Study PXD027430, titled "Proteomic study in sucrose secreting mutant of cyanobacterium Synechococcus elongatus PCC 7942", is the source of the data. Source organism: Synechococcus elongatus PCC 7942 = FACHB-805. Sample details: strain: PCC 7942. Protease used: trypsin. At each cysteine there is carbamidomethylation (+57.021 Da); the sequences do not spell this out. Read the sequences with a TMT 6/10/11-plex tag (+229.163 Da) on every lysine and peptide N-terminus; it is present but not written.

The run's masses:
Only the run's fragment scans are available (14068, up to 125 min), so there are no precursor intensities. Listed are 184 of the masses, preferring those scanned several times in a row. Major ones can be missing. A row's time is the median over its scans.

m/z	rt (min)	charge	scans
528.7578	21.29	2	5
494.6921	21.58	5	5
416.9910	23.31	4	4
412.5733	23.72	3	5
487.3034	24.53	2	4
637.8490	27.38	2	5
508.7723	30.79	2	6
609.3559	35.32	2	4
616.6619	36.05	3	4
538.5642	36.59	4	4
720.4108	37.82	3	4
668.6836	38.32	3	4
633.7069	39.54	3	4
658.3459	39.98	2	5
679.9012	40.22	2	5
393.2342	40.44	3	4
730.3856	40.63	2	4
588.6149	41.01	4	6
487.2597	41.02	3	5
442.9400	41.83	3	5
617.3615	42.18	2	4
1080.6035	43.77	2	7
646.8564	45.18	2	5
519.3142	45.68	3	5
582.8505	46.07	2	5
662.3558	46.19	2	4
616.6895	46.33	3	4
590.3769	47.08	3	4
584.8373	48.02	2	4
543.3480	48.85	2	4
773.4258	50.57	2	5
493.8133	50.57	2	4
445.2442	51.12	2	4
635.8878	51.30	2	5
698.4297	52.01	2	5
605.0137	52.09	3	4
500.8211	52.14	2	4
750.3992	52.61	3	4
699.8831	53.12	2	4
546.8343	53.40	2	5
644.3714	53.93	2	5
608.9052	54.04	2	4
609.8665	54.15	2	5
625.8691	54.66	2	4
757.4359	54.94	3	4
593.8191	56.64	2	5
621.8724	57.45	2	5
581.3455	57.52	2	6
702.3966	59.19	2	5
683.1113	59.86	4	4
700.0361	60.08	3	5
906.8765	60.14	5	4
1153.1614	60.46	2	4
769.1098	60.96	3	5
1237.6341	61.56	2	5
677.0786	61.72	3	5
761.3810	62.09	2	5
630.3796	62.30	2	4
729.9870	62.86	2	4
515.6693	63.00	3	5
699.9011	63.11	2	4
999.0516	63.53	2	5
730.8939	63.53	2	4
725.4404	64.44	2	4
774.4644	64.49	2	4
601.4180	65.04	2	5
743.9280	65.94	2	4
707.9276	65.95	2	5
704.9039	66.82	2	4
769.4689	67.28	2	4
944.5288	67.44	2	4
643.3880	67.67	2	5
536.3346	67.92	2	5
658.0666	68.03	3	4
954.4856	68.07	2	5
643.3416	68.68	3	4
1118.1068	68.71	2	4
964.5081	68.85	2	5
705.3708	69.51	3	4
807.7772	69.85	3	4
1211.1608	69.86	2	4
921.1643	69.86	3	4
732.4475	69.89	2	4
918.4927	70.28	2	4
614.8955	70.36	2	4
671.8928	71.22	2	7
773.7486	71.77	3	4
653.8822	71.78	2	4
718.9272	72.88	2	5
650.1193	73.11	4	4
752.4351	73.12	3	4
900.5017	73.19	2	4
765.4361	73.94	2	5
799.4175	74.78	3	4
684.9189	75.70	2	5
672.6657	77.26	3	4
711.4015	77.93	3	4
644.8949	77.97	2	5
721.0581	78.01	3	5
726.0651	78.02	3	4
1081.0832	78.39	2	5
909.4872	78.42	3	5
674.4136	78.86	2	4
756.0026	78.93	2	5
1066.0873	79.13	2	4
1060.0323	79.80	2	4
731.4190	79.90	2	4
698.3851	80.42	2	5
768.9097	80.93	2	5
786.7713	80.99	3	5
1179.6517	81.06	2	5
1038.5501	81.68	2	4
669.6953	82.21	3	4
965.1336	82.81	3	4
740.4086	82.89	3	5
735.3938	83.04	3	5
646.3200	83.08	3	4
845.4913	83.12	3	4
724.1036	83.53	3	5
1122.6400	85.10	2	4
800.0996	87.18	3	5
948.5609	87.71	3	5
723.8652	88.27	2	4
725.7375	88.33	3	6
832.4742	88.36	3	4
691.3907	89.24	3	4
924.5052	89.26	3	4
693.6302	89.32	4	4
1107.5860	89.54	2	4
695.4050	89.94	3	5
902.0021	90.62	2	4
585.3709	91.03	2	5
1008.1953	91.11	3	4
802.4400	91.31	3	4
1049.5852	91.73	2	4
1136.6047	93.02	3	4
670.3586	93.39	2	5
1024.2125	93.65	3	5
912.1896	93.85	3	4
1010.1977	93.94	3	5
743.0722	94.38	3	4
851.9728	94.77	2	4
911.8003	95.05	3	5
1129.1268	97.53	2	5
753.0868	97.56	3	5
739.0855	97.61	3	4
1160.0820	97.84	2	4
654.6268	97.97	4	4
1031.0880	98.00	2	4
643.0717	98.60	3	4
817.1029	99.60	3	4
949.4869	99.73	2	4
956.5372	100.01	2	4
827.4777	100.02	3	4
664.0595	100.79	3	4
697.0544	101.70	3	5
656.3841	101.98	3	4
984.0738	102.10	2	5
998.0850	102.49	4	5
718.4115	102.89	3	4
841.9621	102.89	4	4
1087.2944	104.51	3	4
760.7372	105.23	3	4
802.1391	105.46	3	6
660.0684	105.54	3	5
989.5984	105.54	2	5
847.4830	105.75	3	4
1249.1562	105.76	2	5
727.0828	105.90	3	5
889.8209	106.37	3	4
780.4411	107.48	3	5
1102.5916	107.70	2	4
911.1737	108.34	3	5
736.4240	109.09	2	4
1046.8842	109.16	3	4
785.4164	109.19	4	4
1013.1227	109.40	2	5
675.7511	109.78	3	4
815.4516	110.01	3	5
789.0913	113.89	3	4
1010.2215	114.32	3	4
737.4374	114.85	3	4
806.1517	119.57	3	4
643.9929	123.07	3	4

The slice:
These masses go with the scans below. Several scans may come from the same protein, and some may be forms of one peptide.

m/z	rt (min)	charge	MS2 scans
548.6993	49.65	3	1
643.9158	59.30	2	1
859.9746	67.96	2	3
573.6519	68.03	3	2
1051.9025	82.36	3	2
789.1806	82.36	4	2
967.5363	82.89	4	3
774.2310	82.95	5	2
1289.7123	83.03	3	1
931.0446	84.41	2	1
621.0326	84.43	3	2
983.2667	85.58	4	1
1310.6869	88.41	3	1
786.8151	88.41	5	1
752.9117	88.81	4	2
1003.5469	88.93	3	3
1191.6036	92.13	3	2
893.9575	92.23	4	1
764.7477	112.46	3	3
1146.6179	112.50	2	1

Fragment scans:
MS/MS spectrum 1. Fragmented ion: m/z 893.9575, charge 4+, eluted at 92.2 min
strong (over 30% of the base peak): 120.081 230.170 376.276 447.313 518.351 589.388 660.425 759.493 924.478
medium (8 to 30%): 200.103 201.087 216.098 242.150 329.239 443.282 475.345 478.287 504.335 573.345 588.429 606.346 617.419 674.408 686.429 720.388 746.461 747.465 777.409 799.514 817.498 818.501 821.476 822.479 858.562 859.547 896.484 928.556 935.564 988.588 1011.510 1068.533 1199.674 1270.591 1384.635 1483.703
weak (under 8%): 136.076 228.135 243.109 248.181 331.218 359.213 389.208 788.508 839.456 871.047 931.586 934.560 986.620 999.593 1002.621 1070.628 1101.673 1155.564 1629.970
Best candidate: VNYNGFSGSDGGVNTNNFAEAELQVVAAAAK
Conf.: very high, 99%
Interpreted peaks: 120.08 = immonium F; 136.08 = immonium Y; 201.09 = int AE; 216.10 = int NT; 228.14 = int QV; 230.17 = whole tag; 242.15 = int LQ; 329.24 = b1; 376.28 = y1; 443.28 = b2; 447.31 = y2; 518.35 = y3; 589.39 = y4; 606.35 = b3; 660.43 = y5; 720.39 = b4; 759.49 = y6; 777.41 = b5; 858.56 = y7; 896.48 = a6; 924.48 = b6; 986.62 = y8; 1011.51 = b7; 1068.53 = b8; 1155.56 = b9; 1270.59 = b10; 1384.64 = b12; 1483.70 = b13

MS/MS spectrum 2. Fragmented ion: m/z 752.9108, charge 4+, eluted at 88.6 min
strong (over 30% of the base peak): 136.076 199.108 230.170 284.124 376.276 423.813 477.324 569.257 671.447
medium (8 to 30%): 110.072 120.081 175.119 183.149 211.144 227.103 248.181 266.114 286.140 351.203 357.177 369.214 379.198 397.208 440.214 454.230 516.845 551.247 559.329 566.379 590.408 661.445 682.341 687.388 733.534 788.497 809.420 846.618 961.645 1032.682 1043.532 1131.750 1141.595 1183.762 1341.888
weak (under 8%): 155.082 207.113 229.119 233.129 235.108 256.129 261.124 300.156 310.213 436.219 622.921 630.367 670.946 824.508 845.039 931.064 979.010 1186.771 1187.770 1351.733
Best candidate: SIEAGPLEDPLHEPLEEVYALTK
Conf.: very high, 99%
Interpreted peaks: 110.07 = immonium H; 136.08 = immonium Y; 230.17 = whole tag; 376.28 = y1; 397.21 = int GPLE; 477.32 = y2; 559.33 = b3; 590.41 = y3; 630.37 = b4; 661.45 = y4; 687.39 = b5; 809.42 = b13 2+; 824.51 = y5; 979.01 = b16 2+; 1043.53 = b17 2+; 1141.60 = b9; 1351.73 = b11

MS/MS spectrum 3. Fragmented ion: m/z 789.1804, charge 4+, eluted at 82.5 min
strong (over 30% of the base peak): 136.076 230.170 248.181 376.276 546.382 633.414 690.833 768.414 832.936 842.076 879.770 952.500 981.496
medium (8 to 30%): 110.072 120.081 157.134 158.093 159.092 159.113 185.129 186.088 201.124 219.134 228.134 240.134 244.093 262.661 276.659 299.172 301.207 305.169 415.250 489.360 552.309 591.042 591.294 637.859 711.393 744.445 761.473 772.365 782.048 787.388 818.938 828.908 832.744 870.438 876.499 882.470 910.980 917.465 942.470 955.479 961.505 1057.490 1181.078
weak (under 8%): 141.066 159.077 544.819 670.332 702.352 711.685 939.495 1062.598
Best candidate: ILRPESYWFNEVGTVASVDQSGIK
Conf.: very high, 99%
Interpreted peaks: 120.08 = immonium F; 136.08 = immonium Y; 159.09 = immonium W; 230.17 = whole tag; 376.28 = y1; 489.36 = y2; 544.82 = b7 2+; 546.38 = y3; 633.41 = y4; 637.86 = b8 2+; 711.39 = b9 2+; 744.45 = y5-NH3; 761.47 = y5; 768.41 = b10 2+; 832.94 = b11 2+; 876.50 = y6; 882.47 = b12 2+; 910.98 = b13 2+; 952.50 = b14-H2O 2+; 961.51 = b14 2+; 1062.60 = y8

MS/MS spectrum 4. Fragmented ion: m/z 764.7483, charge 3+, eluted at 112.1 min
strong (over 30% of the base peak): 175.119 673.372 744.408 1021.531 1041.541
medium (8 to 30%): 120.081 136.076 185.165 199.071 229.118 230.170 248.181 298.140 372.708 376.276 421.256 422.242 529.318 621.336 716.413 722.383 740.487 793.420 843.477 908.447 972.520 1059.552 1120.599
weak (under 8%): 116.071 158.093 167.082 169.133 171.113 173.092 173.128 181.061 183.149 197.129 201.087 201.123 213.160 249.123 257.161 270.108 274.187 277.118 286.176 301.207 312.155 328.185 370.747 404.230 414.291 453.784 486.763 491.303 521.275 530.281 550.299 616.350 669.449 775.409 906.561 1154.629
Best candidate: ALDSGAVESLVIDATAEFVR
Conf.: very high, 99%
Interpreted peaks: 120.08 = immonium F; 158.09 = y1-NH3; 171.11 = int AV; 173.09 = int AT; 173.13 = int SL-CO; 175.12 = y1; 185.17 = int LV-CO; 201.09 = int AE; 201.12 = int SL; 213.16 = int LV; 229.12 = int LD; 230.17 = whole tag; 249.12 = int EF-CO; 257.16 = y2-NH3; 274.19 = y2; 277.12 = int EF; 301.21 = b1; 328.19 = int VID; 404.23 = y3-NH3; 414.29 = b2; 421.26 = y3; 529.32 = b3; 550.30 = y4; 616.35 = b4; 621.34 = y5; 673.37 = b5; 716.41 = a6; 722.38 = y6; 744.41 = b6; 775.41 = y7-H2O; 793.42 = y7; 843.48 = b7; 908.45 = y8; 972.52 = b8; 1021.53 = y9; 1041.54 = b9-H2O; 1059.55 = b9; 1120.60 = y10; 1154.63 = b10-H2O

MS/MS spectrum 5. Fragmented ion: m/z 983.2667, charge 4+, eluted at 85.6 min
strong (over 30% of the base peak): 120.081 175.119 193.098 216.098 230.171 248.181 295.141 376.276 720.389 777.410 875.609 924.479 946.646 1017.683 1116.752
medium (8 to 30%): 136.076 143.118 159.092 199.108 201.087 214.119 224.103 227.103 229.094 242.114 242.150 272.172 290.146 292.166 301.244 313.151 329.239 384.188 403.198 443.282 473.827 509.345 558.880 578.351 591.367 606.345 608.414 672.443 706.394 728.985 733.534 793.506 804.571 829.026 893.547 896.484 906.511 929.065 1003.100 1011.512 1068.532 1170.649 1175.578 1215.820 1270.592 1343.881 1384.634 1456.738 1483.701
Compared with scan 1, this peptide measures about 357.24 Da heavier. Recurring here: scan 1's b5, b6, b7, b8, b10, b12, b13 and y1. Shifted by that mass: scan 1's y4 to 946.65 (y5 here), y5 to 1017.68 (y6 here), y6 to 1116.75 (y7 here), y7 to 1215.82 (y8 here), y8 to 1343.88 (y9 here).
Best candidate: VNYNGFSGSDGGVNTNNFAEAELQVVAAAAKK
Conf.: very high, 99%
Interpreted peaks: 120.08 = immonium F; 136.08 = immonium Y; 201.09 = int AE; 214.12 = int VN; 216.10 = int NT; 229.09 = int NN; 230.17 = whole tag; 242.15 = int LQ; 301.24 = a1; 329.24 = b1; 376.28 = y1; 443.28 = b2; 473.83 = y5 2+; 509.35 = y6 2+; 558.88 = y7 2+; 578.35 = a3; 606.35 = b3; 608.41 = y8 2+; 672.44 = y9 2+; 720.39 = b4; 728.99 = y10 2+; 733.53 = y2; 777.41 = b5; 793.51 = y11 2+; 804.57 = y3; 829.03 = y12 2+; 875.61 = y4; 893.55 = y13 2+; 896.48 = a6; 924.48 = b6; 929.07 = y14 2+; 946.65 = y5; 1011.51 = b7; 1017.68 = y6; 1068.53 = b8; 1116.75 = y7; 1215.82 = y8; 1270.59 = b10; 1343.88 = y9; 1384.63 = b12; 1483.70 = b13

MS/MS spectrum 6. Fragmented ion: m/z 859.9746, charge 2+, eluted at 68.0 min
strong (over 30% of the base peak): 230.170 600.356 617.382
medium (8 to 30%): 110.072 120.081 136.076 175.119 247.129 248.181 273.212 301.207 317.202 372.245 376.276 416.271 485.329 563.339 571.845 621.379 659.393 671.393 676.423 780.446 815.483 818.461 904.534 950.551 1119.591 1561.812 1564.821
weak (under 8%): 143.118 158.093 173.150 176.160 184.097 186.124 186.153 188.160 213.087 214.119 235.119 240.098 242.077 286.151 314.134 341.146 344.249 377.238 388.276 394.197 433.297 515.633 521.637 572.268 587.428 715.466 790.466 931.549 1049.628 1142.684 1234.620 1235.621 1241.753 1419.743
Best candidate: AALDAFIQQTQQR
Conf.: very high, 99%
Interpreted peaks: 120.08 = immonium F; 158.09 = y1-NH3; 175.12 = y1; 230.17 = whole tag; 273.21 = a1; 286.15 = y2-NH3; 301.21 = b1; 344.25 = a2; 372.25 = b2; 485.33 = b3; 600.36 = b4; 671.39 = b5; 790.47 = a6; 818.46 = b6; 931.55 = b7; 1119.59 = y9; 1234.62 = y10; 1235.62 = y10 M+1

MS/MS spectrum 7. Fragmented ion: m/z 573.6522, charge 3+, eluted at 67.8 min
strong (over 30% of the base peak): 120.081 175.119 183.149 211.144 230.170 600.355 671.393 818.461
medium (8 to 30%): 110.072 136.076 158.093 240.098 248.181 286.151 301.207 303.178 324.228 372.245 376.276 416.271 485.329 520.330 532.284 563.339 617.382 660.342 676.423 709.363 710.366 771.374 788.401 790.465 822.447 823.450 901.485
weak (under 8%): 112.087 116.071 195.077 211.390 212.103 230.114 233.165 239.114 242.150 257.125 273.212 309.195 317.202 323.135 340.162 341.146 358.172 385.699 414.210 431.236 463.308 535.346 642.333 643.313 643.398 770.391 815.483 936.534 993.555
Same neutral mass as scan 6, at another charge and at about the same time. Shared peaks include that scan's b1, b2, b3, b4, b5, b6 and y1.
Best candidate: AALDAFIQQTQQR
Conf.: very high, 99%
Interpreted peaks: 112.09 = immonium R-NH3; 120.08 = immonium F; 158.09 = y1-NH3; 175.12 = y1; 212.10 = int QT-H2O; 230.11 = int QT; 230.17 = whole tag; 242.15 = int IQ; 257.13 = int QQ; 273.21 = a1; 286.15 = y2-NH3; 301.21 = b1; 303.18 = y2; 340.16 = int QQT-H2O; 358.17 = int QQT; 372.25 = b2; 385.70 = y6-H2O 2+; 414.21 = y3-NH3; 431.24 = y3; 485.33 = b3; 532.28 = y4; 600.36 = b4; 642.33 = y5-H2O; 643.31 = y5-NH3; 643.40 = a5; 660.34 = y5; 671.39 = b5; 770.39 = y6-H2O; 771.37 = y6-NH3; 788.40 = y6; 790.47 = a6; 818.46 = b6; 901.49 = y7

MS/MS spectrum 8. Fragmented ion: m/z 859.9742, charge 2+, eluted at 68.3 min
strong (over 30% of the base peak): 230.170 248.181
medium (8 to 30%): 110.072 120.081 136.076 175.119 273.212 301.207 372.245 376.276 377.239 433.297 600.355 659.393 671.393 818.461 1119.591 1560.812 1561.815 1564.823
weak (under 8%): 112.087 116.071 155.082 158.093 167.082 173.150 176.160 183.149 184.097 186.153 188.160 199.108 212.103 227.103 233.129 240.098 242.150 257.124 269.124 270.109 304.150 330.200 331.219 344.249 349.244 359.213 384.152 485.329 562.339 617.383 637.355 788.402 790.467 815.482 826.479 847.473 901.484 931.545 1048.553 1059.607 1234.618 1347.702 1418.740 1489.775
Same precursor as scan 6 and at about the same time. Shared peaks include that scan's b3, b4, b5, b6, b7, y1, y9 and y10.
Best candidate: AALDAFIQQTQQR
Conf.: very high, 99%
Interpreted peaks: 112.09 = immonium R-NH3; 120.08 = immonium F; 158.09 = y1-NH3; 175.12 = y1; 230.17 = whole tag; 273.21 = a1; 301.21 = b1; 344.25 = a2; 372.25 = b2; 485.33 = b3; 600.36 = b4; 671.39 = b5; 788.40 = y6; 790.47 = a6; 818.46 = b6; 901.48 = y7; 931.55 = b7; 1048.55 = y8; 1059.61 = b8; 1119.59 = y9; 1234.62 = y10; 1347.70 = y11; 1418.74 = y12

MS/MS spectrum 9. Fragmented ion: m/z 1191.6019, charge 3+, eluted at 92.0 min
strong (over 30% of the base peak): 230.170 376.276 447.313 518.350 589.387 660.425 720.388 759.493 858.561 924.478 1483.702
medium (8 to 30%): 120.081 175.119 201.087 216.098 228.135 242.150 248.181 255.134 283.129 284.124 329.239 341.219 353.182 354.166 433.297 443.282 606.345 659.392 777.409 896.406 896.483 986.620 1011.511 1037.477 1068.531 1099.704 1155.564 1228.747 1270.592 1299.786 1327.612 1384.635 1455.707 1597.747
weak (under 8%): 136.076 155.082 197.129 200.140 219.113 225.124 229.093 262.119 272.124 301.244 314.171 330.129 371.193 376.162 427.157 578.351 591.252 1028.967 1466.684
Same neutral mass as scan 1, at another charge and at about the same time. Shared peaks include that scan's y1, y2, y3, y4, y5, y6, y7 and y8.
Best candidate: VNYNGFSGSDGGVNTNNFAEAELQVVAAAAK
Conf.: very high, 99%
Interpreted peaks: 120.08 = immonium F; 136.08 = immonium Y; 200.14 = int QV-CO; 201.09 = int AE; 216.10 = int NT; 219.11 = int FA; 228.14 = int QV; 229.09 = int NN; 230.17 = whole tag; 242.15 = int LQ; 262.12 = int NF; 272.12 = int AEA; 301.24 = a1; 314.17 = int AEL; 329.24 = b1; 330.13 = int EAE; 341.22 = int LQV; 353.18 = int ELQ-H2O; 371.19 = int ELQ; 376.16 = int NNF; 376.28 = y1; 443.28 = b2; 447.31 = y2; 518.35 = y3; 578.35 = a3; 589.39 = y4; 606.35 = b3; 660.43 = y5; 720.39 = b4; 759.49 = y6; 777.41 = b5; 858.56 = y7; 896.48 = a6; 924.48 = b6; 986.62 = y8; 1011.51 = b7; 1068.53 = b8; 1099.70 = y9; 1155.56 = b9; 1228.75 = y10; 1270.59 = b10; 1299.79 = y11; 1327.61 = b11; 1384.64 = b12; 1455.71 = a13; 1466.68 = b13-NH3; 1483.70 = b13; 1597.75 = b14

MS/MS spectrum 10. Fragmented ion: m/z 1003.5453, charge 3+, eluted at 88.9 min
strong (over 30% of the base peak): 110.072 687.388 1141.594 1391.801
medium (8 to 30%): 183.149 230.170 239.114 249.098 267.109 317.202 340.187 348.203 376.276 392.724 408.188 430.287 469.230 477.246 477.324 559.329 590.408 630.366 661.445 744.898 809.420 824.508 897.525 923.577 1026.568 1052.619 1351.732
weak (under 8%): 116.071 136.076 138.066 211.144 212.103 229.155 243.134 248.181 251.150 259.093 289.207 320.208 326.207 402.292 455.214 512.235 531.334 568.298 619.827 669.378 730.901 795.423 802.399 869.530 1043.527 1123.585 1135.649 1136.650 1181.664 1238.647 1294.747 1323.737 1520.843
The same neutral mass as scan 2, in a different charge state and at about the same time. The peaks in common include scan 2's b11, b13 2+, b17 2+, y1, y2, y3, y4 and y5.
Best candidate: SIEAGPLEDPLHEPLEEVYALTK
Conf.: very high, 99%
Interpreted peaks: 110.07 = immonium H; 136.08 = immonium Y; 183.15 = int PL-CO; 211.14 = int PL; 230.17 = whole tag; 239.11 = int HE-CO; 243.13 = int IE; 249.10 = int HE-H2O; 251.15 = int LH; 259.09 = int EE; 267.11 = int HE; 289.21 = a1; 317.20 = b1; 340.19 = int PLE; 348.20 = int PLH; 376.28 = y1; 402.29 = a2; 430.29 = b2; 455.21 = int PLED; 469.23 = int EPLE; 477.25 = int PLHE; 477.32 = y2; 531.33 = a3; 559.33 = b3; 568.30 = int PLEEV; 590.41 = y3; 630.37 = b4; 661.45 = y4; 669.38 = b5-H2O; 687.39 = b5; 744.90 = b12 2+; 809.42 = b13 2+; 824.51 = y5; 869.53 = a7; 897.53 = b7; 923.58 = y6; 1026.57 = b8; 1043.53 = b17 2+; 1052.62 = y7; 1123.59 = b9-H2O; 1141.59 = b9; 1181.66 = y8; 1238.65 = b10; 1294.75 = y9; 1323.74 = a11; 1351.73 = b11; 1391.80 = y10; 1520.84 = y11

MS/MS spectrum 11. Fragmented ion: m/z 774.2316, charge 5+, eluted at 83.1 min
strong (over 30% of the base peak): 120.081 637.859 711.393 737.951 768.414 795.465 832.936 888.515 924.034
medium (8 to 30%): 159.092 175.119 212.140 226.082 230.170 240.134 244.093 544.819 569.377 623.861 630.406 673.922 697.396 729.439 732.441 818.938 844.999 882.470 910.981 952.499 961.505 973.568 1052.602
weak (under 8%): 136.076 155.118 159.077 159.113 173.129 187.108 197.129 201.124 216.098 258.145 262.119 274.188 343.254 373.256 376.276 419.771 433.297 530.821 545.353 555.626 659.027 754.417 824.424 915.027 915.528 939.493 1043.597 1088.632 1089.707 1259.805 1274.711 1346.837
Relative to scan 3, the neutral mass is about 713.43 Da heavier. Recurring here: that scan's b7 2+, b8 2+, b9 2+, b10 2+, b11 2+, b12 2+, b13 2+ and b14 2+. Shifted by that mass: scan 3's y1 to 1089.71 (y7 here), y3 to 1259.81 (y9 here), y4 to 1346.84 (y10 here).
Best candidate: ILRPESYWFNEVGTVASVDQSGIKYPVVVR
Conf.: very high, 99%
Interpreted peaks: 120.08 = immonium F; 136.08 = immonium Y; 159.08 = int GT; 159.09 = immonium W; 159.11 = int SV-CO; 173.13 = int TV-CO; 175.12 = y1; 187.11 = int SV; 197.13 = int PV; 201.12 = int TV; 216.10 = int QS; 226.08 = int NE-H2O; 230.17 = whole tag; 240.13 = int VGT-H2O; 244.09 = int NE; 258.15 = int VGT; 262.12 = int FN; 274.19 = y2; 343.25 = b1; 373.26 = y3; 419.77 = b5 2+; 544.82 = b7 2+; 545.35 = y7 2+; 569.38 = y5; 630.41 = y9 2+; 637.86 = b8 2+; 673.92 = y10 2+; 711.39 = b9 2+; 729.44 = y11-NH3 2+; 732.44 = y6; 737.95 = y11 2+; 768.41 = b10 2+; 795.47 = y12 2+; 824.42 = b11-NH3 2+; 832.94 = b11 2+; 845.00 = y13 2+; 882.47 = b12 2+; 888.52 = y14 2+; 910.98 = b13 2+; 915.03 = y15-H2O 2+; 915.53 = y15-NH3 2+; 924.03 = y15 2+; 952.50 = b14-H2O 2+; 961.51 = b14 2+; 973.57 = y16 2+; 1043.60 = y18-H2O 2+; 1052.60 = y18 2+; 1088.63 = b7; 1089.71 = y7; 1259.81 = y9; 1274.71 = b8; 1346.84 = y10

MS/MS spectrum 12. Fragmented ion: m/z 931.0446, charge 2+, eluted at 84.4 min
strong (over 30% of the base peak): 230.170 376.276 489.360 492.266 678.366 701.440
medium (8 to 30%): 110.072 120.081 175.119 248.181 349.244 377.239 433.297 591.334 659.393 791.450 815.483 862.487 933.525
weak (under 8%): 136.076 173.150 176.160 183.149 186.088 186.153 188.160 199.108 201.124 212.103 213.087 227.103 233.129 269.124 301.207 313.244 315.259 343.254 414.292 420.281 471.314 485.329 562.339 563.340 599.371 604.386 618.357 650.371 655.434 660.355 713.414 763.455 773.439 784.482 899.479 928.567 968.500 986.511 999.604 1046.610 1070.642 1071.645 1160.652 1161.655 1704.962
Best candidate: FDVSIAALNPDLK
Conf.: very high, 99%
Interpreted peaks: 120.08 = immonium F; 201.12 = int SI; 212.10 = int NP; 213.09 = int PD; 230.17 = whole tag; 349.24 = a1; 376.28 = y1; 377.24 = b1; 489.36 = y2; 492.27 = b2; 563.34 = a3; 591.33 = b3; 604.39 = y3; 650.37 = a4; 660.36 = b4-H2O; 678.37 = b4; 701.44 = y4; 763.46 = a5; 773.44 = b5-H2O; 791.45 = b5; 815.48 = y5; 862.49 = b6; 928.57 = y6; 933.53 = b7; 999.60 = y7; 1046.61 = b8; 1070.64 = y8; 1071.65 = y8 M+1; 1160.65 = b9; 1161.66 = b9 M+1
Apparently also in the isolation window: ALANNADSLVNGAANAVYSKFPYTTSTPGNNFASTPEGK/5 at m/z 930.28, with 414.29 = b2; 433.30 = y2; 485.33 = b3; 562.34 = y3; 599.37 = b4; 659.39 = y4; 713.41 = b5; 899.48 = b7; 986.51 = b8

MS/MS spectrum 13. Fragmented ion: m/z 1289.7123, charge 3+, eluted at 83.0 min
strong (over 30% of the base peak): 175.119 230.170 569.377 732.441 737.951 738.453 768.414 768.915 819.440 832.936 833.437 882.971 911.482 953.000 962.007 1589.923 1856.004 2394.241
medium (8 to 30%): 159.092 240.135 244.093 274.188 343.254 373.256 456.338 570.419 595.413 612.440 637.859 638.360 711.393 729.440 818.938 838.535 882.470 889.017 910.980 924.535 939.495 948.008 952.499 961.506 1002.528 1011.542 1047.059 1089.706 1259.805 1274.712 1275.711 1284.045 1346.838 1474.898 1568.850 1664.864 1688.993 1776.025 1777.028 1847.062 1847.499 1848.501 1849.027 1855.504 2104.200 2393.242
Same neutral mass as scan 11, at another charge and at about the same time. Shared peaks include that scan's y2, y3, y5, y6, y7, y9, y10 and y11 2+.
Best candidate: ILRPESYWFNEVGTVASVDQSGIKYPVVVR
Conf.: very high, 99%
Interpreted peaks: 159.09 = immonium W; 175.12 = y1; 230.17 = whole tag; 244.09 = int NE; 274.19 = y2; 343.25 = b1; 373.26 = y3; 456.34 = b2; 569.38 = y5; 595.41 = b3-NH3; 612.44 = b3; 637.86 = b8 2+; 638.36 = b8 2+ M+1; 711.39 = b9 2+; 729.44 = y11-NH3 2+; 732.44 = y6; 737.95 = y11 2+; 738.45 = y11 2+ M+1; 768.41 = b10 2+; 768.92 = b10 2+ M+1; 832.94 = b11 2+; 833.44 = b11 2+ M+1; 838.54 = b5; 882.47 = b12 2+; 882.97 = b12 2+ M+1; 910.98 = b13 2+; 911.48 = b13 2+ M+1; 952.50 = b14-H2O 2+; 953.00 = b14-NH3 2+; 961.51 = b14 2+; 962.01 = b14 2+ M+1; 1002.53 = b15-NH3 2+; 1089.71 = y7; 1259.81 = y9; 1274.71 = b8; 1275.71 = b8 M+1; 1284.05 = prec-NH3 3+; 1346.84 = y10; 1474.90 = y11; 1589.92 = y12; 1664.86 = b11; 1688.99 = y13; 1776.03 = y14; 1777.03 = y14 M+1; 1847.06 = y15; 2104.20 = y18; 2393.24 = b19; 2394.24 = b19 M+1

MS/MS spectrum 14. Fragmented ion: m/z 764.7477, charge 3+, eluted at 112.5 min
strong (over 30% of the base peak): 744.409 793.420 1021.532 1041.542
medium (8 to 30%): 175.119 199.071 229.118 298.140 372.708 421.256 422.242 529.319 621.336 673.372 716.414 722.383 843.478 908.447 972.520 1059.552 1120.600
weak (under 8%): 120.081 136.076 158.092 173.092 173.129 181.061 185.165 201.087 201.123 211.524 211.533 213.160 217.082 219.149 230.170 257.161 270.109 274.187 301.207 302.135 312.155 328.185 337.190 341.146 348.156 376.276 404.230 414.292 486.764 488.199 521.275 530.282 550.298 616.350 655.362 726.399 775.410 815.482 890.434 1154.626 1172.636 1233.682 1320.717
Same precursor as scan 4 and at about the same time. The peaks in common include scan 4's y3, y4, y5, y6, y7, y8, y9 and y10.
Best candidate: ALDSGAVESLVIDATAEFVR
Conf.: very high, 99%
Interpreted peaks: 120.08 = immonium F; 158.09 = y1-NH3; 173.09 = int AT; 173.13 = int SL-CO; 175.12 = y1; 185.17 = int LV-CO; 199.07 = int ES-H2O; 201.09 = int AE; 201.12 = int SL; 213.16 = int LV; 217.08 = int ES; 229.12 = int LD; 230.17 = whole tag; 257.16 = y2-NH3; 274.19 = y2; 301.21 = b1; 302.14 = int TAE; 328.19 = int VID; 348.16 = int AEF; 404.23 = y3-NH3; 414.29 = b2; 421.26 = y3; 529.32 = b3; 550.30 = y4; 616.35 = b4; 621.34 = y5; 655.36 = b5-H2O; 673.37 = b5; 716.41 = a6; 722.38 = y6; 726.40 = b6-H2O; 744.41 = b6; 775.41 = y7-H2O; 793.42 = y7; 815.48 = a7; 843.48 = b7; 890.43 = y8-H2O; 908.45 = y8; 972.52 = b8; 1021.53 = y9; 1041.54 = b9-H2O; 1059.55 = b9; 1120.60 = y10; 1154.63 = b10-H2O; 1172.64 = b10; 1233.68 = y11; 1320.72 = y12

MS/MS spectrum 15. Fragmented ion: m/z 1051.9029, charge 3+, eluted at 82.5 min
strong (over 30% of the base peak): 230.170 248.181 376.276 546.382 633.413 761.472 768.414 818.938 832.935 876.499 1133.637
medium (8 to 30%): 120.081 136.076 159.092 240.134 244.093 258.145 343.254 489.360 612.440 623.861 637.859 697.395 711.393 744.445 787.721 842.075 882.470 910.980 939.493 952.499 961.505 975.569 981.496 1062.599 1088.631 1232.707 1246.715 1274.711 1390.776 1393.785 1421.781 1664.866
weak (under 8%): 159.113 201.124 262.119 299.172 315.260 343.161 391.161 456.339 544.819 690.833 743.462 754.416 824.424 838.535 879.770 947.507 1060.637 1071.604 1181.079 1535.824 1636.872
The same neutral mass as scan 3, in a different charge state and at about the same time. The peaks in common include that scan's b14 2+, y1, y2, y3, y4, y5, y6 and y8.
Best candidate: ILRPESYWFNEVGTVASVDQSGIK
Conf.: very high, 99%
Interpreted peaks: 120.08 = immonium F; 136.08 = immonium Y; 159.09 = immonium W; 201.12 = int TV; 230.17 = whole tag; 240.13 = int VGT-H2O; 244.09 = int NE; 258.15 = int VGT; 262.12 = int FN; 315.26 = a1; 343.16 = int NEV; 343.25 = b1; 376.28 = y1; 391.16 = int FNE; 456.34 = b2; 489.36 = y2; 544.82 = b7 2+; 546.38 = y3; 612.44 = b3; 633.41 = y4; 637.86 = b8 2+; 711.39 = b9 2+; 743.46 = y5-H2O; 744.45 = y5-NH3; 761.47 = y5; 768.41 = b10 2+; 824.42 = b11-NH3 2+; 832.94 = b11 2+; 838.54 = b5; 876.50 = y6; 882.47 = b12 2+; 910.98 = b13 2+; 952.50 = b14-H2O 2+; 961.51 = b14 2+; 975.57 = y7; 1060.64 = a7; 1062.60 = y8; 1071.60 = b7-NH3; 1088.63 = b7; 1133.64 = y9; 1232.71 = y10; 1246.72 = a8; 1274.71 = b8; 1390.78 = y12; 1393.79 = a9; 1421.78 = b9; 1535.82 = b10; 1636.87 = a11; 1664.87 = b11

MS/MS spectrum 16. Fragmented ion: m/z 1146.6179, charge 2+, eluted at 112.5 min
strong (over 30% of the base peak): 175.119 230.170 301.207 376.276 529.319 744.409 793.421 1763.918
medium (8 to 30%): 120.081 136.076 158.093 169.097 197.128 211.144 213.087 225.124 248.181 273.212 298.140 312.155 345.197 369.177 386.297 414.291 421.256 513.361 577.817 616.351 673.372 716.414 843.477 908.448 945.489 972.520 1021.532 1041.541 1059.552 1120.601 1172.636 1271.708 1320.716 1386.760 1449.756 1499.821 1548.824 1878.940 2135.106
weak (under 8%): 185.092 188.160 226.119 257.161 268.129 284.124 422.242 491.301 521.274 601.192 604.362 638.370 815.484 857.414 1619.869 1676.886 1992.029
The same neutral mass as scan 14, at another charge and at about the same time. Shared peaks include scan 14's b10, y1, y3, y7, y8, y9, y10 and y12.
Best candidate: ALDSGAVESLVIDATAEFVR
Conf.: very high, 99%
Interpreted peaks: 120.08 = immonium F; 158.09 = y1-NH3; 175.12 = y1; 230.17 = whole tag; 257.16 = y2-NH3; 273.21 = a1; 301.21 = b1; 386.30 = a2; 414.29 = b2; 421.26 = y3; 529.32 = b3; 616.35 = b4; 673.37 = b5; 716.41 = a6; 744.41 = b6; 793.42 = y7; 815.48 = a7; 843.48 = b7; 908.45 = y8; 972.52 = b8; 1021.53 = y9; 1041.54 = b9-H2O; 1059.55 = b9; 1120.60 = y10; 1172.64 = b10; 1271.71 = b11; 1320.72 = y12; 1449.76 = y13; 1499.82 = b13; 1548.82 = y14; 1619.87 = y15; 1676.89 = y16; 1763.92 = y17; 1878.94 = y18; 1992.03 = y19

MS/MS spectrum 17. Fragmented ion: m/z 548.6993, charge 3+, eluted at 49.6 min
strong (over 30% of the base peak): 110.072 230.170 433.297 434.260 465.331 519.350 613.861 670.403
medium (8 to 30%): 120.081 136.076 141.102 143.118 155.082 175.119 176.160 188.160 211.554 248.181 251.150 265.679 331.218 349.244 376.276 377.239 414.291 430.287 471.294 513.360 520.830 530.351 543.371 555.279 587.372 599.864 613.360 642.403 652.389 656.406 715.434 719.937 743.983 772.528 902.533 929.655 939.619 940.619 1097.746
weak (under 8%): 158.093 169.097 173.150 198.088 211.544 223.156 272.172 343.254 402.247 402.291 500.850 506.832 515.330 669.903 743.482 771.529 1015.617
Best candidate: FGIPAPVKK
Conf.: very high, 99%
Interpreted peaks: 120.08 = immonium F; 230.17 = whole tag; 349.24 = a1; 376.28 = y1; 377.24 = b1; 434.26 = b2; 465.33 = y4 2+; 500.85 = y5 2+; 519.35 = a3; 715.43 = b5; 929.66 = y4; 1097.75 = y6
Apparently also in the isolation window: TVINTGPAGGQTVYHLHIHLLGGR/5 at m/z 548.91, with 175.12 = y1; 402.25 = y4; 430.29 = b2; 515.33 = y5; 543.37 = b3; 652.39 = y6; 902.53 = y8; 1015.62 = y9

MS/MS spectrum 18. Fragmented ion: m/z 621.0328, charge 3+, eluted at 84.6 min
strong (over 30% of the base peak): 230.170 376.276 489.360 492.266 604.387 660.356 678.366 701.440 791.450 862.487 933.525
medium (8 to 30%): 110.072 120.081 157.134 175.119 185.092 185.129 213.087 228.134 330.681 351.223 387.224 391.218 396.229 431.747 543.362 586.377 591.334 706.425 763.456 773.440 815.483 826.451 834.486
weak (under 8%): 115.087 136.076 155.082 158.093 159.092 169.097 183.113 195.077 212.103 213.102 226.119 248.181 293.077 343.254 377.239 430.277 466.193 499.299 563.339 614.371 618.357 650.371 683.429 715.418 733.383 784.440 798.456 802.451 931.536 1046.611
Same neutral mass as scan 12, at another charge and at about the same time. The peaks in common include scan 12's b6, b7, b8, y1, y2, y3, y4 and y5.
Best candidate: FDVSIAALNPDLK
Conf.: very high, 99%
Interpreted peaks: 120.08 = immonium F; 157.13 = int IA-CO; 185.09 = int PD-CO; 185.13 = int IA; 212.10 = int NP; 213.09 = int PD; 228.13 = int LN; 230.17 = whole tag; 351.22 = y4 2+; 376.28 = y1; 377.24 = b1; 489.36 = y2; 492.27 = b2; 563.34 = a3; 586.38 = y3-H2O; 591.33 = b3; 604.39 = y3; 650.37 = a4; 660.36 = b4-H2O; 678.37 = b4; 683.43 = y4-H2O; 701.44 = y4; 763.46 = a5; 773.44 = b5-H2O; 791.45 = b5; 798.46 = y5-NH3; 815.48 = y5; 862.49 = b6; 933.53 = b7; 1046.61 = b8

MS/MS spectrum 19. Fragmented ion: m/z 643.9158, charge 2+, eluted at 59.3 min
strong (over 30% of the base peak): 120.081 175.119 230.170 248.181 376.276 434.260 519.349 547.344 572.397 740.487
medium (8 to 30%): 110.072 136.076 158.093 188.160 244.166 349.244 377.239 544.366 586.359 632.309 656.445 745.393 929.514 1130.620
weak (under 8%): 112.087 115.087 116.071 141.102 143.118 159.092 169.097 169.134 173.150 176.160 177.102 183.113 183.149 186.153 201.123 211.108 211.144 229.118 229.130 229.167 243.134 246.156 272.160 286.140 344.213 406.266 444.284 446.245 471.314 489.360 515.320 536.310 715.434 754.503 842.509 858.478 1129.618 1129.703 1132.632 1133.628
Against scan 17, this peptide measures about 357.26 Da lighter. Shared peaks include scan 17's b1, b2, b5 and y1. Shifted by that mass: that scan's y4 to 572.40 (y3 here), y6 to 740.49 (y5 here).
Best candidate: FGIPAPVK
Conf.: very high, 98%
Interpreted peaks: 120.08 = immonium F; 230.17 = whole tag; 349.24 = a1; 376.28 = y1; 377.24 = b1; 406.27 = a2; 434.26 = b2; 519.35 = a3; 547.34 = b3; 572.40 = y3; 715.43 = b5; 740.49 = y5
Apparently also in the isolation window: SEADLLAIAR/2 at m/z 644.38, with 175.12 = y1; 246.16 = y2; 446.25 = b2; 632.31 = b4; 656.45 = y6; 745.39 = b5; 842.51 = y8; 858.48 = b6; 929.51 = b7

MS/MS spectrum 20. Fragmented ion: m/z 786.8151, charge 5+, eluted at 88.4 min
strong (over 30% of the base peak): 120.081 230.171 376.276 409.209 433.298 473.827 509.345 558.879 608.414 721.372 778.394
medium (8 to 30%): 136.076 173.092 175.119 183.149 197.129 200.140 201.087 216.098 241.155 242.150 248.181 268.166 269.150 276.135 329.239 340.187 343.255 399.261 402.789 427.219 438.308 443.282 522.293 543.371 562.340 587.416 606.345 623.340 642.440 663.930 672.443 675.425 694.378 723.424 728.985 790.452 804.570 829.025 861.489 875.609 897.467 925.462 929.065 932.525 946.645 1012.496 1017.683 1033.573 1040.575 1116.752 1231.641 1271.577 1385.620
The same neutral mass as scan 5, in a different charge state, but 3 min later. Recurring here: scan 5's y6 2+, y7, y7 2+, y8 2+, y9 2+, y10 2+, y12 2+ and y14 2+.
Best candidate: VNYNGFSGSDGGVNTNNFAEAELQVVAAAAKK
Conf.: high, 90%
Interpreted peaks: 120.08 = immonium F; 136.08 = immonium Y; 173.09 = int AE-CO; 201.09 = int AE; 216.10 = int NT; 230.17 = whole tag; 242.15 = int LQ; 329.24 = b1; 376.28 = y1; 402.79 = y3 2+; 438.31 = y4 2+; 443.28 = b2; 473.83 = y5 2+; 509.35 = y6 2+; 558.88 = y7 2+; 606.35 = b3; 608.41 = y8 2+; 663.93 = y9-NH3 2+; 672.44 = y9 2+; 728.99 = y10 2+; 804.57 = y3; 829.03 = y12 2+; 875.61 = y4; 929.07 = y14 2+; 946.65 = y5; 1017.68 = y6; 1116.75 = y7

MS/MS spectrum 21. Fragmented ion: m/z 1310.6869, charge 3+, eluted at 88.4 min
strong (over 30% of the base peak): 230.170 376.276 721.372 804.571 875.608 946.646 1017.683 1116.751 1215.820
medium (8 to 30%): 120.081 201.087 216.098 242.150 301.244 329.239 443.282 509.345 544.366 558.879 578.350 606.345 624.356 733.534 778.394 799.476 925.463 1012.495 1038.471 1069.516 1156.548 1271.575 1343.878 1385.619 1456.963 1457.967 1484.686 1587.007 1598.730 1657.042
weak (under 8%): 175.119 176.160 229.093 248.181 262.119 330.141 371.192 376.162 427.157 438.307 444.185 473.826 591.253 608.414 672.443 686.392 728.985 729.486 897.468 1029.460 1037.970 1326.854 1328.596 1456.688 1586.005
The same neutral mass as scan 20, at another charge and at about the same time. The peaks in common include scan 20's y5 2+, y6, y6 2+, y7, y7 2+, y8 2+, y9 2+ and y10 2+.
Best candidate: VNYNGFSGSDGGVNTNNFAEAELQVVAAAAKK
Conf.: high, 90%
Interpreted peaks: 120.08 = immonium F; 201.09 = int AE; 216.10 = int NT; 229.09 = int NN; 230.17 = whole tag; 242.15 = int LQ; 262.12 = int NF; 301.24 = a1; 329.24 = b1; 330.14 = int NTN; 371.19 = int ELQ; 376.16 = int NNF; 376.28 = y1; 438.31 = y4 2+; 443.28 = b2; 444.19 = int NTNN; 473.83 = y5 2+; 509.35 = y6 2+; 558.88 = y7 2+; 578.35 = a3; 606.35 = b3; 608.41 = y8 2+; 672.44 = y9 2+; 728.99 = y10 2+; 729.49 = y10 2+ M+1; 733.53 = y2; 804.57 = y3; 875.61 = y4; 946.65 = y5; 1017.68 = y6; 1116.75 = y7; 1215.82 = y8; 1326.85 = y9-NH3; 1343.88 = y9; 1456.96 = y10; 1457.97 = y10 M+1; 1586.01 = y11; 1587.01 = y11 M+1; 1657.04 = y12

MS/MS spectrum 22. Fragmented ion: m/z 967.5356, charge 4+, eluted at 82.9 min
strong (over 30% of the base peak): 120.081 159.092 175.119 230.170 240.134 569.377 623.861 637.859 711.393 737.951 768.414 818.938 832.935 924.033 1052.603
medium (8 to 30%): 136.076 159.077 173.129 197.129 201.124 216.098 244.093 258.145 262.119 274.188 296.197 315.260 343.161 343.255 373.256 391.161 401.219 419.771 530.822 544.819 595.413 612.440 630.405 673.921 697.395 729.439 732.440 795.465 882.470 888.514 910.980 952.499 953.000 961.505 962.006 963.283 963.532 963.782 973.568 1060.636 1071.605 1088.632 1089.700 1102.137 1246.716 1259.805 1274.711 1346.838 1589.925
Same neutral mass as scan 13, in a different charge state and at about the same time. The peaks in common include scan 13's y3, y5, y6, y7, y9, y10, y11 2+ and y12.
Best candidate: ILRPESYWFNEVGTVASVDQSGIKYPVVVR
Conf.: very high, 99%
Interpreted peaks: 120.08 = immonium F; 136.08 = immonium Y; 159.08 = int GT; 159.09 = immonium W; 173.13 = int TV-CO; 175.12 = y1; 197.13 = int PV; 201.12 = int TV; 216.10 = int QS; 230.17 = whole tag; 240.13 = int VGT-H2O; 244.09 = int NE; 258.15 = int VGT; 262.12 = int FN; 274.19 = y2; 296.20 = int PVV; 315.26 = a1; 343.16 = int NEV; 343.26 = b1; 373.26 = y3; 391.16 = int FNE; 419.77 = b5 2+; 544.82 = b7 2+; 569.38 = y5; 595.41 = b3-NH3; 612.44 = b3; 630.41 = y9 2+; 637.86 = b8 2+; 673.92 = y10 2+; 711.39 = b9 2+; 729.44 = y11-NH3 2+; 732.44 = y6; 737.95 = y11 2+; 768.41 = b10 2+; 795.47 = y12 2+; 832.94 = b11 2+; 882.47 = b12 2+; 888.51 = y14 2+; 910.98 = b13 2+; 924.03 = y15 2+; 952.50 = b14-H2O 2+; 953.00 = b14-NH3 2+; 961.51 = b14 2+; 962.01 = b14 2+ M+1; 963.28 = prec-NH3 4+; 963.53 = prec-NH3 4+ M+1; 963.78 = prec-NH3 4+ M+2; 973.57 = y16 2+; 1052.60 = y18 2+; 1060.64 = a7; 1071.61 = b7-NH3; 1088.63 = b7; 1089.70 = y7; 1102.14 = y19 2+; 1246.72 = a8; 1259.81 = y9; 1274.71 = b8; 1346.84 = y10; 1589.93 = y12

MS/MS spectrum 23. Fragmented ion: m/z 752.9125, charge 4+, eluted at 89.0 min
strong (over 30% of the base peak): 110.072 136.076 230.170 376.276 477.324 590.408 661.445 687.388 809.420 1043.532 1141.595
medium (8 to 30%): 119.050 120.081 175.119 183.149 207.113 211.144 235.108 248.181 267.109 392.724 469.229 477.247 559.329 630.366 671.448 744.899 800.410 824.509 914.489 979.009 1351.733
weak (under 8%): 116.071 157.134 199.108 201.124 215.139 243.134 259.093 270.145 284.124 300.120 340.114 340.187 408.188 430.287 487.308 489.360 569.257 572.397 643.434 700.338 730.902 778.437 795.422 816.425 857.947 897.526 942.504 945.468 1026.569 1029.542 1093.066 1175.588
Same precursor as scan 2 and at about the same time. The peaks in common include scan 2's b13 2+, b16 2+, b17 2+, y1, y2, y3, y4 and y5.
Best candidate: SIEAGPLEDPLHEPLEEVYALTK
Conf.: very high, 99%
Interpreted peaks: 110.07 = immonium H; 136.08 = immonium Y; 183.15 = int PL-CO; 207.11 = int YA-CO; 211.14 = int PL; 215.14 = int LT; 230.17 = whole tag; 235.11 = int YA; 243.13 = int IE; 259.09 = int EE; 267.11 = int HE; 340.19 = int PLE; 376.28 = y1; 430.29 = b2; 469.23 = int EPLE; 477.25 = int PLHE; 477.32 = y2; 559.33 = b3; 572.40 = y3-H2O; 590.41 = y3; 630.37 = b4; 643.43 = y4-H2O; 661.45 = y4; 687.39 = b5; 744.90 = b12 2+; 800.41 = b13-H2O 2+; 809.42 = b13 2+; 824.51 = y5; 857.95 = b14 2+; 897.53 = b7; 914.49 = b15 2+; 979.01 = b16 2+; 1026.57 = b8; 1043.53 = b17 2+; 1093.07 = b18 2+; 1141.60 = b9; 1351.73 = b11

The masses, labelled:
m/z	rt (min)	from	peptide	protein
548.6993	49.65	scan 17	FGIPAPVKK	argG
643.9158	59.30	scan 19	FGIPAPVK	argG
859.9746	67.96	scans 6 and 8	AALDAFIQQTQQR	argG
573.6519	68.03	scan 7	AALDAFIQQTQQR	argG
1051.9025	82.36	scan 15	ILRPESYWFNEVGTVASVDQSGIK	psaE
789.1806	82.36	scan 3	ILRPESYWFNEVGTVASVDQSGIK	psaE
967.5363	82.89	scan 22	ILRPESYWFNEVGTVASVDQSGIKYPVVVR	psaE
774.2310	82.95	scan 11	ILRPESYWFNEVGTVASVDQSGIKYPVVVR	psaE
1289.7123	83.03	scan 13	ILRPESYWFNEVGTVASVDQSGIKYPVVVR	psaE
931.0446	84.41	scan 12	FDVSIAALNPDLK	argG
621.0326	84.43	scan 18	FDVSIAALNPDLK	argG
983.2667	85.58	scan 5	VNYNGFSGSDGGVNTNNFAEAELQVVAAAAKK	psaE
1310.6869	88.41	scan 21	VNYNGFSGSDGGVNTNNFAEAELQVVAAAAKK	psaE
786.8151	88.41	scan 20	VNYNGFSGSDGGVNTNNFAEAELQVVAAAAKK	psaE
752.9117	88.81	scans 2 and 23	SIEAGPLEDPLHEPLEEVYALTK	argG
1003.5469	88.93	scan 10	SIEAGPLEDPLHEPLEEVYALTK	argG
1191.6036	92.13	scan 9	VNYNGFSGSDGGVNTNNFAEAELQVVAAAAK	psaE
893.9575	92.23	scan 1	VNYNGFSGSDGGVNTNNFAEAELQVVAAAAK	psaE
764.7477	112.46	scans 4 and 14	ALDSGAVESLVIDATAEFVR	argG
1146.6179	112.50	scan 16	ALDSGAVESLVIDATAEFVR	argG

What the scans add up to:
- Scans 1, 3, 5, 9, 11, 13, 15, 20, 21 and 22: 4 peptides of Photosystem I reaction center subunit IV (psaE, Q31NL7). These scans cover residues 11-40 and 44-75 of its 75 residues.
- Scans 2, 4, 6, 7, 8, 10, 12, 14, 16, 17, 18, 19 and 23: 6 peptides of Argininosuccinate synthase (argG, Q31SC8). These scans cover residues 53-72, 130-142, 164-172, 186-208 and 324-336 of its 400 residues.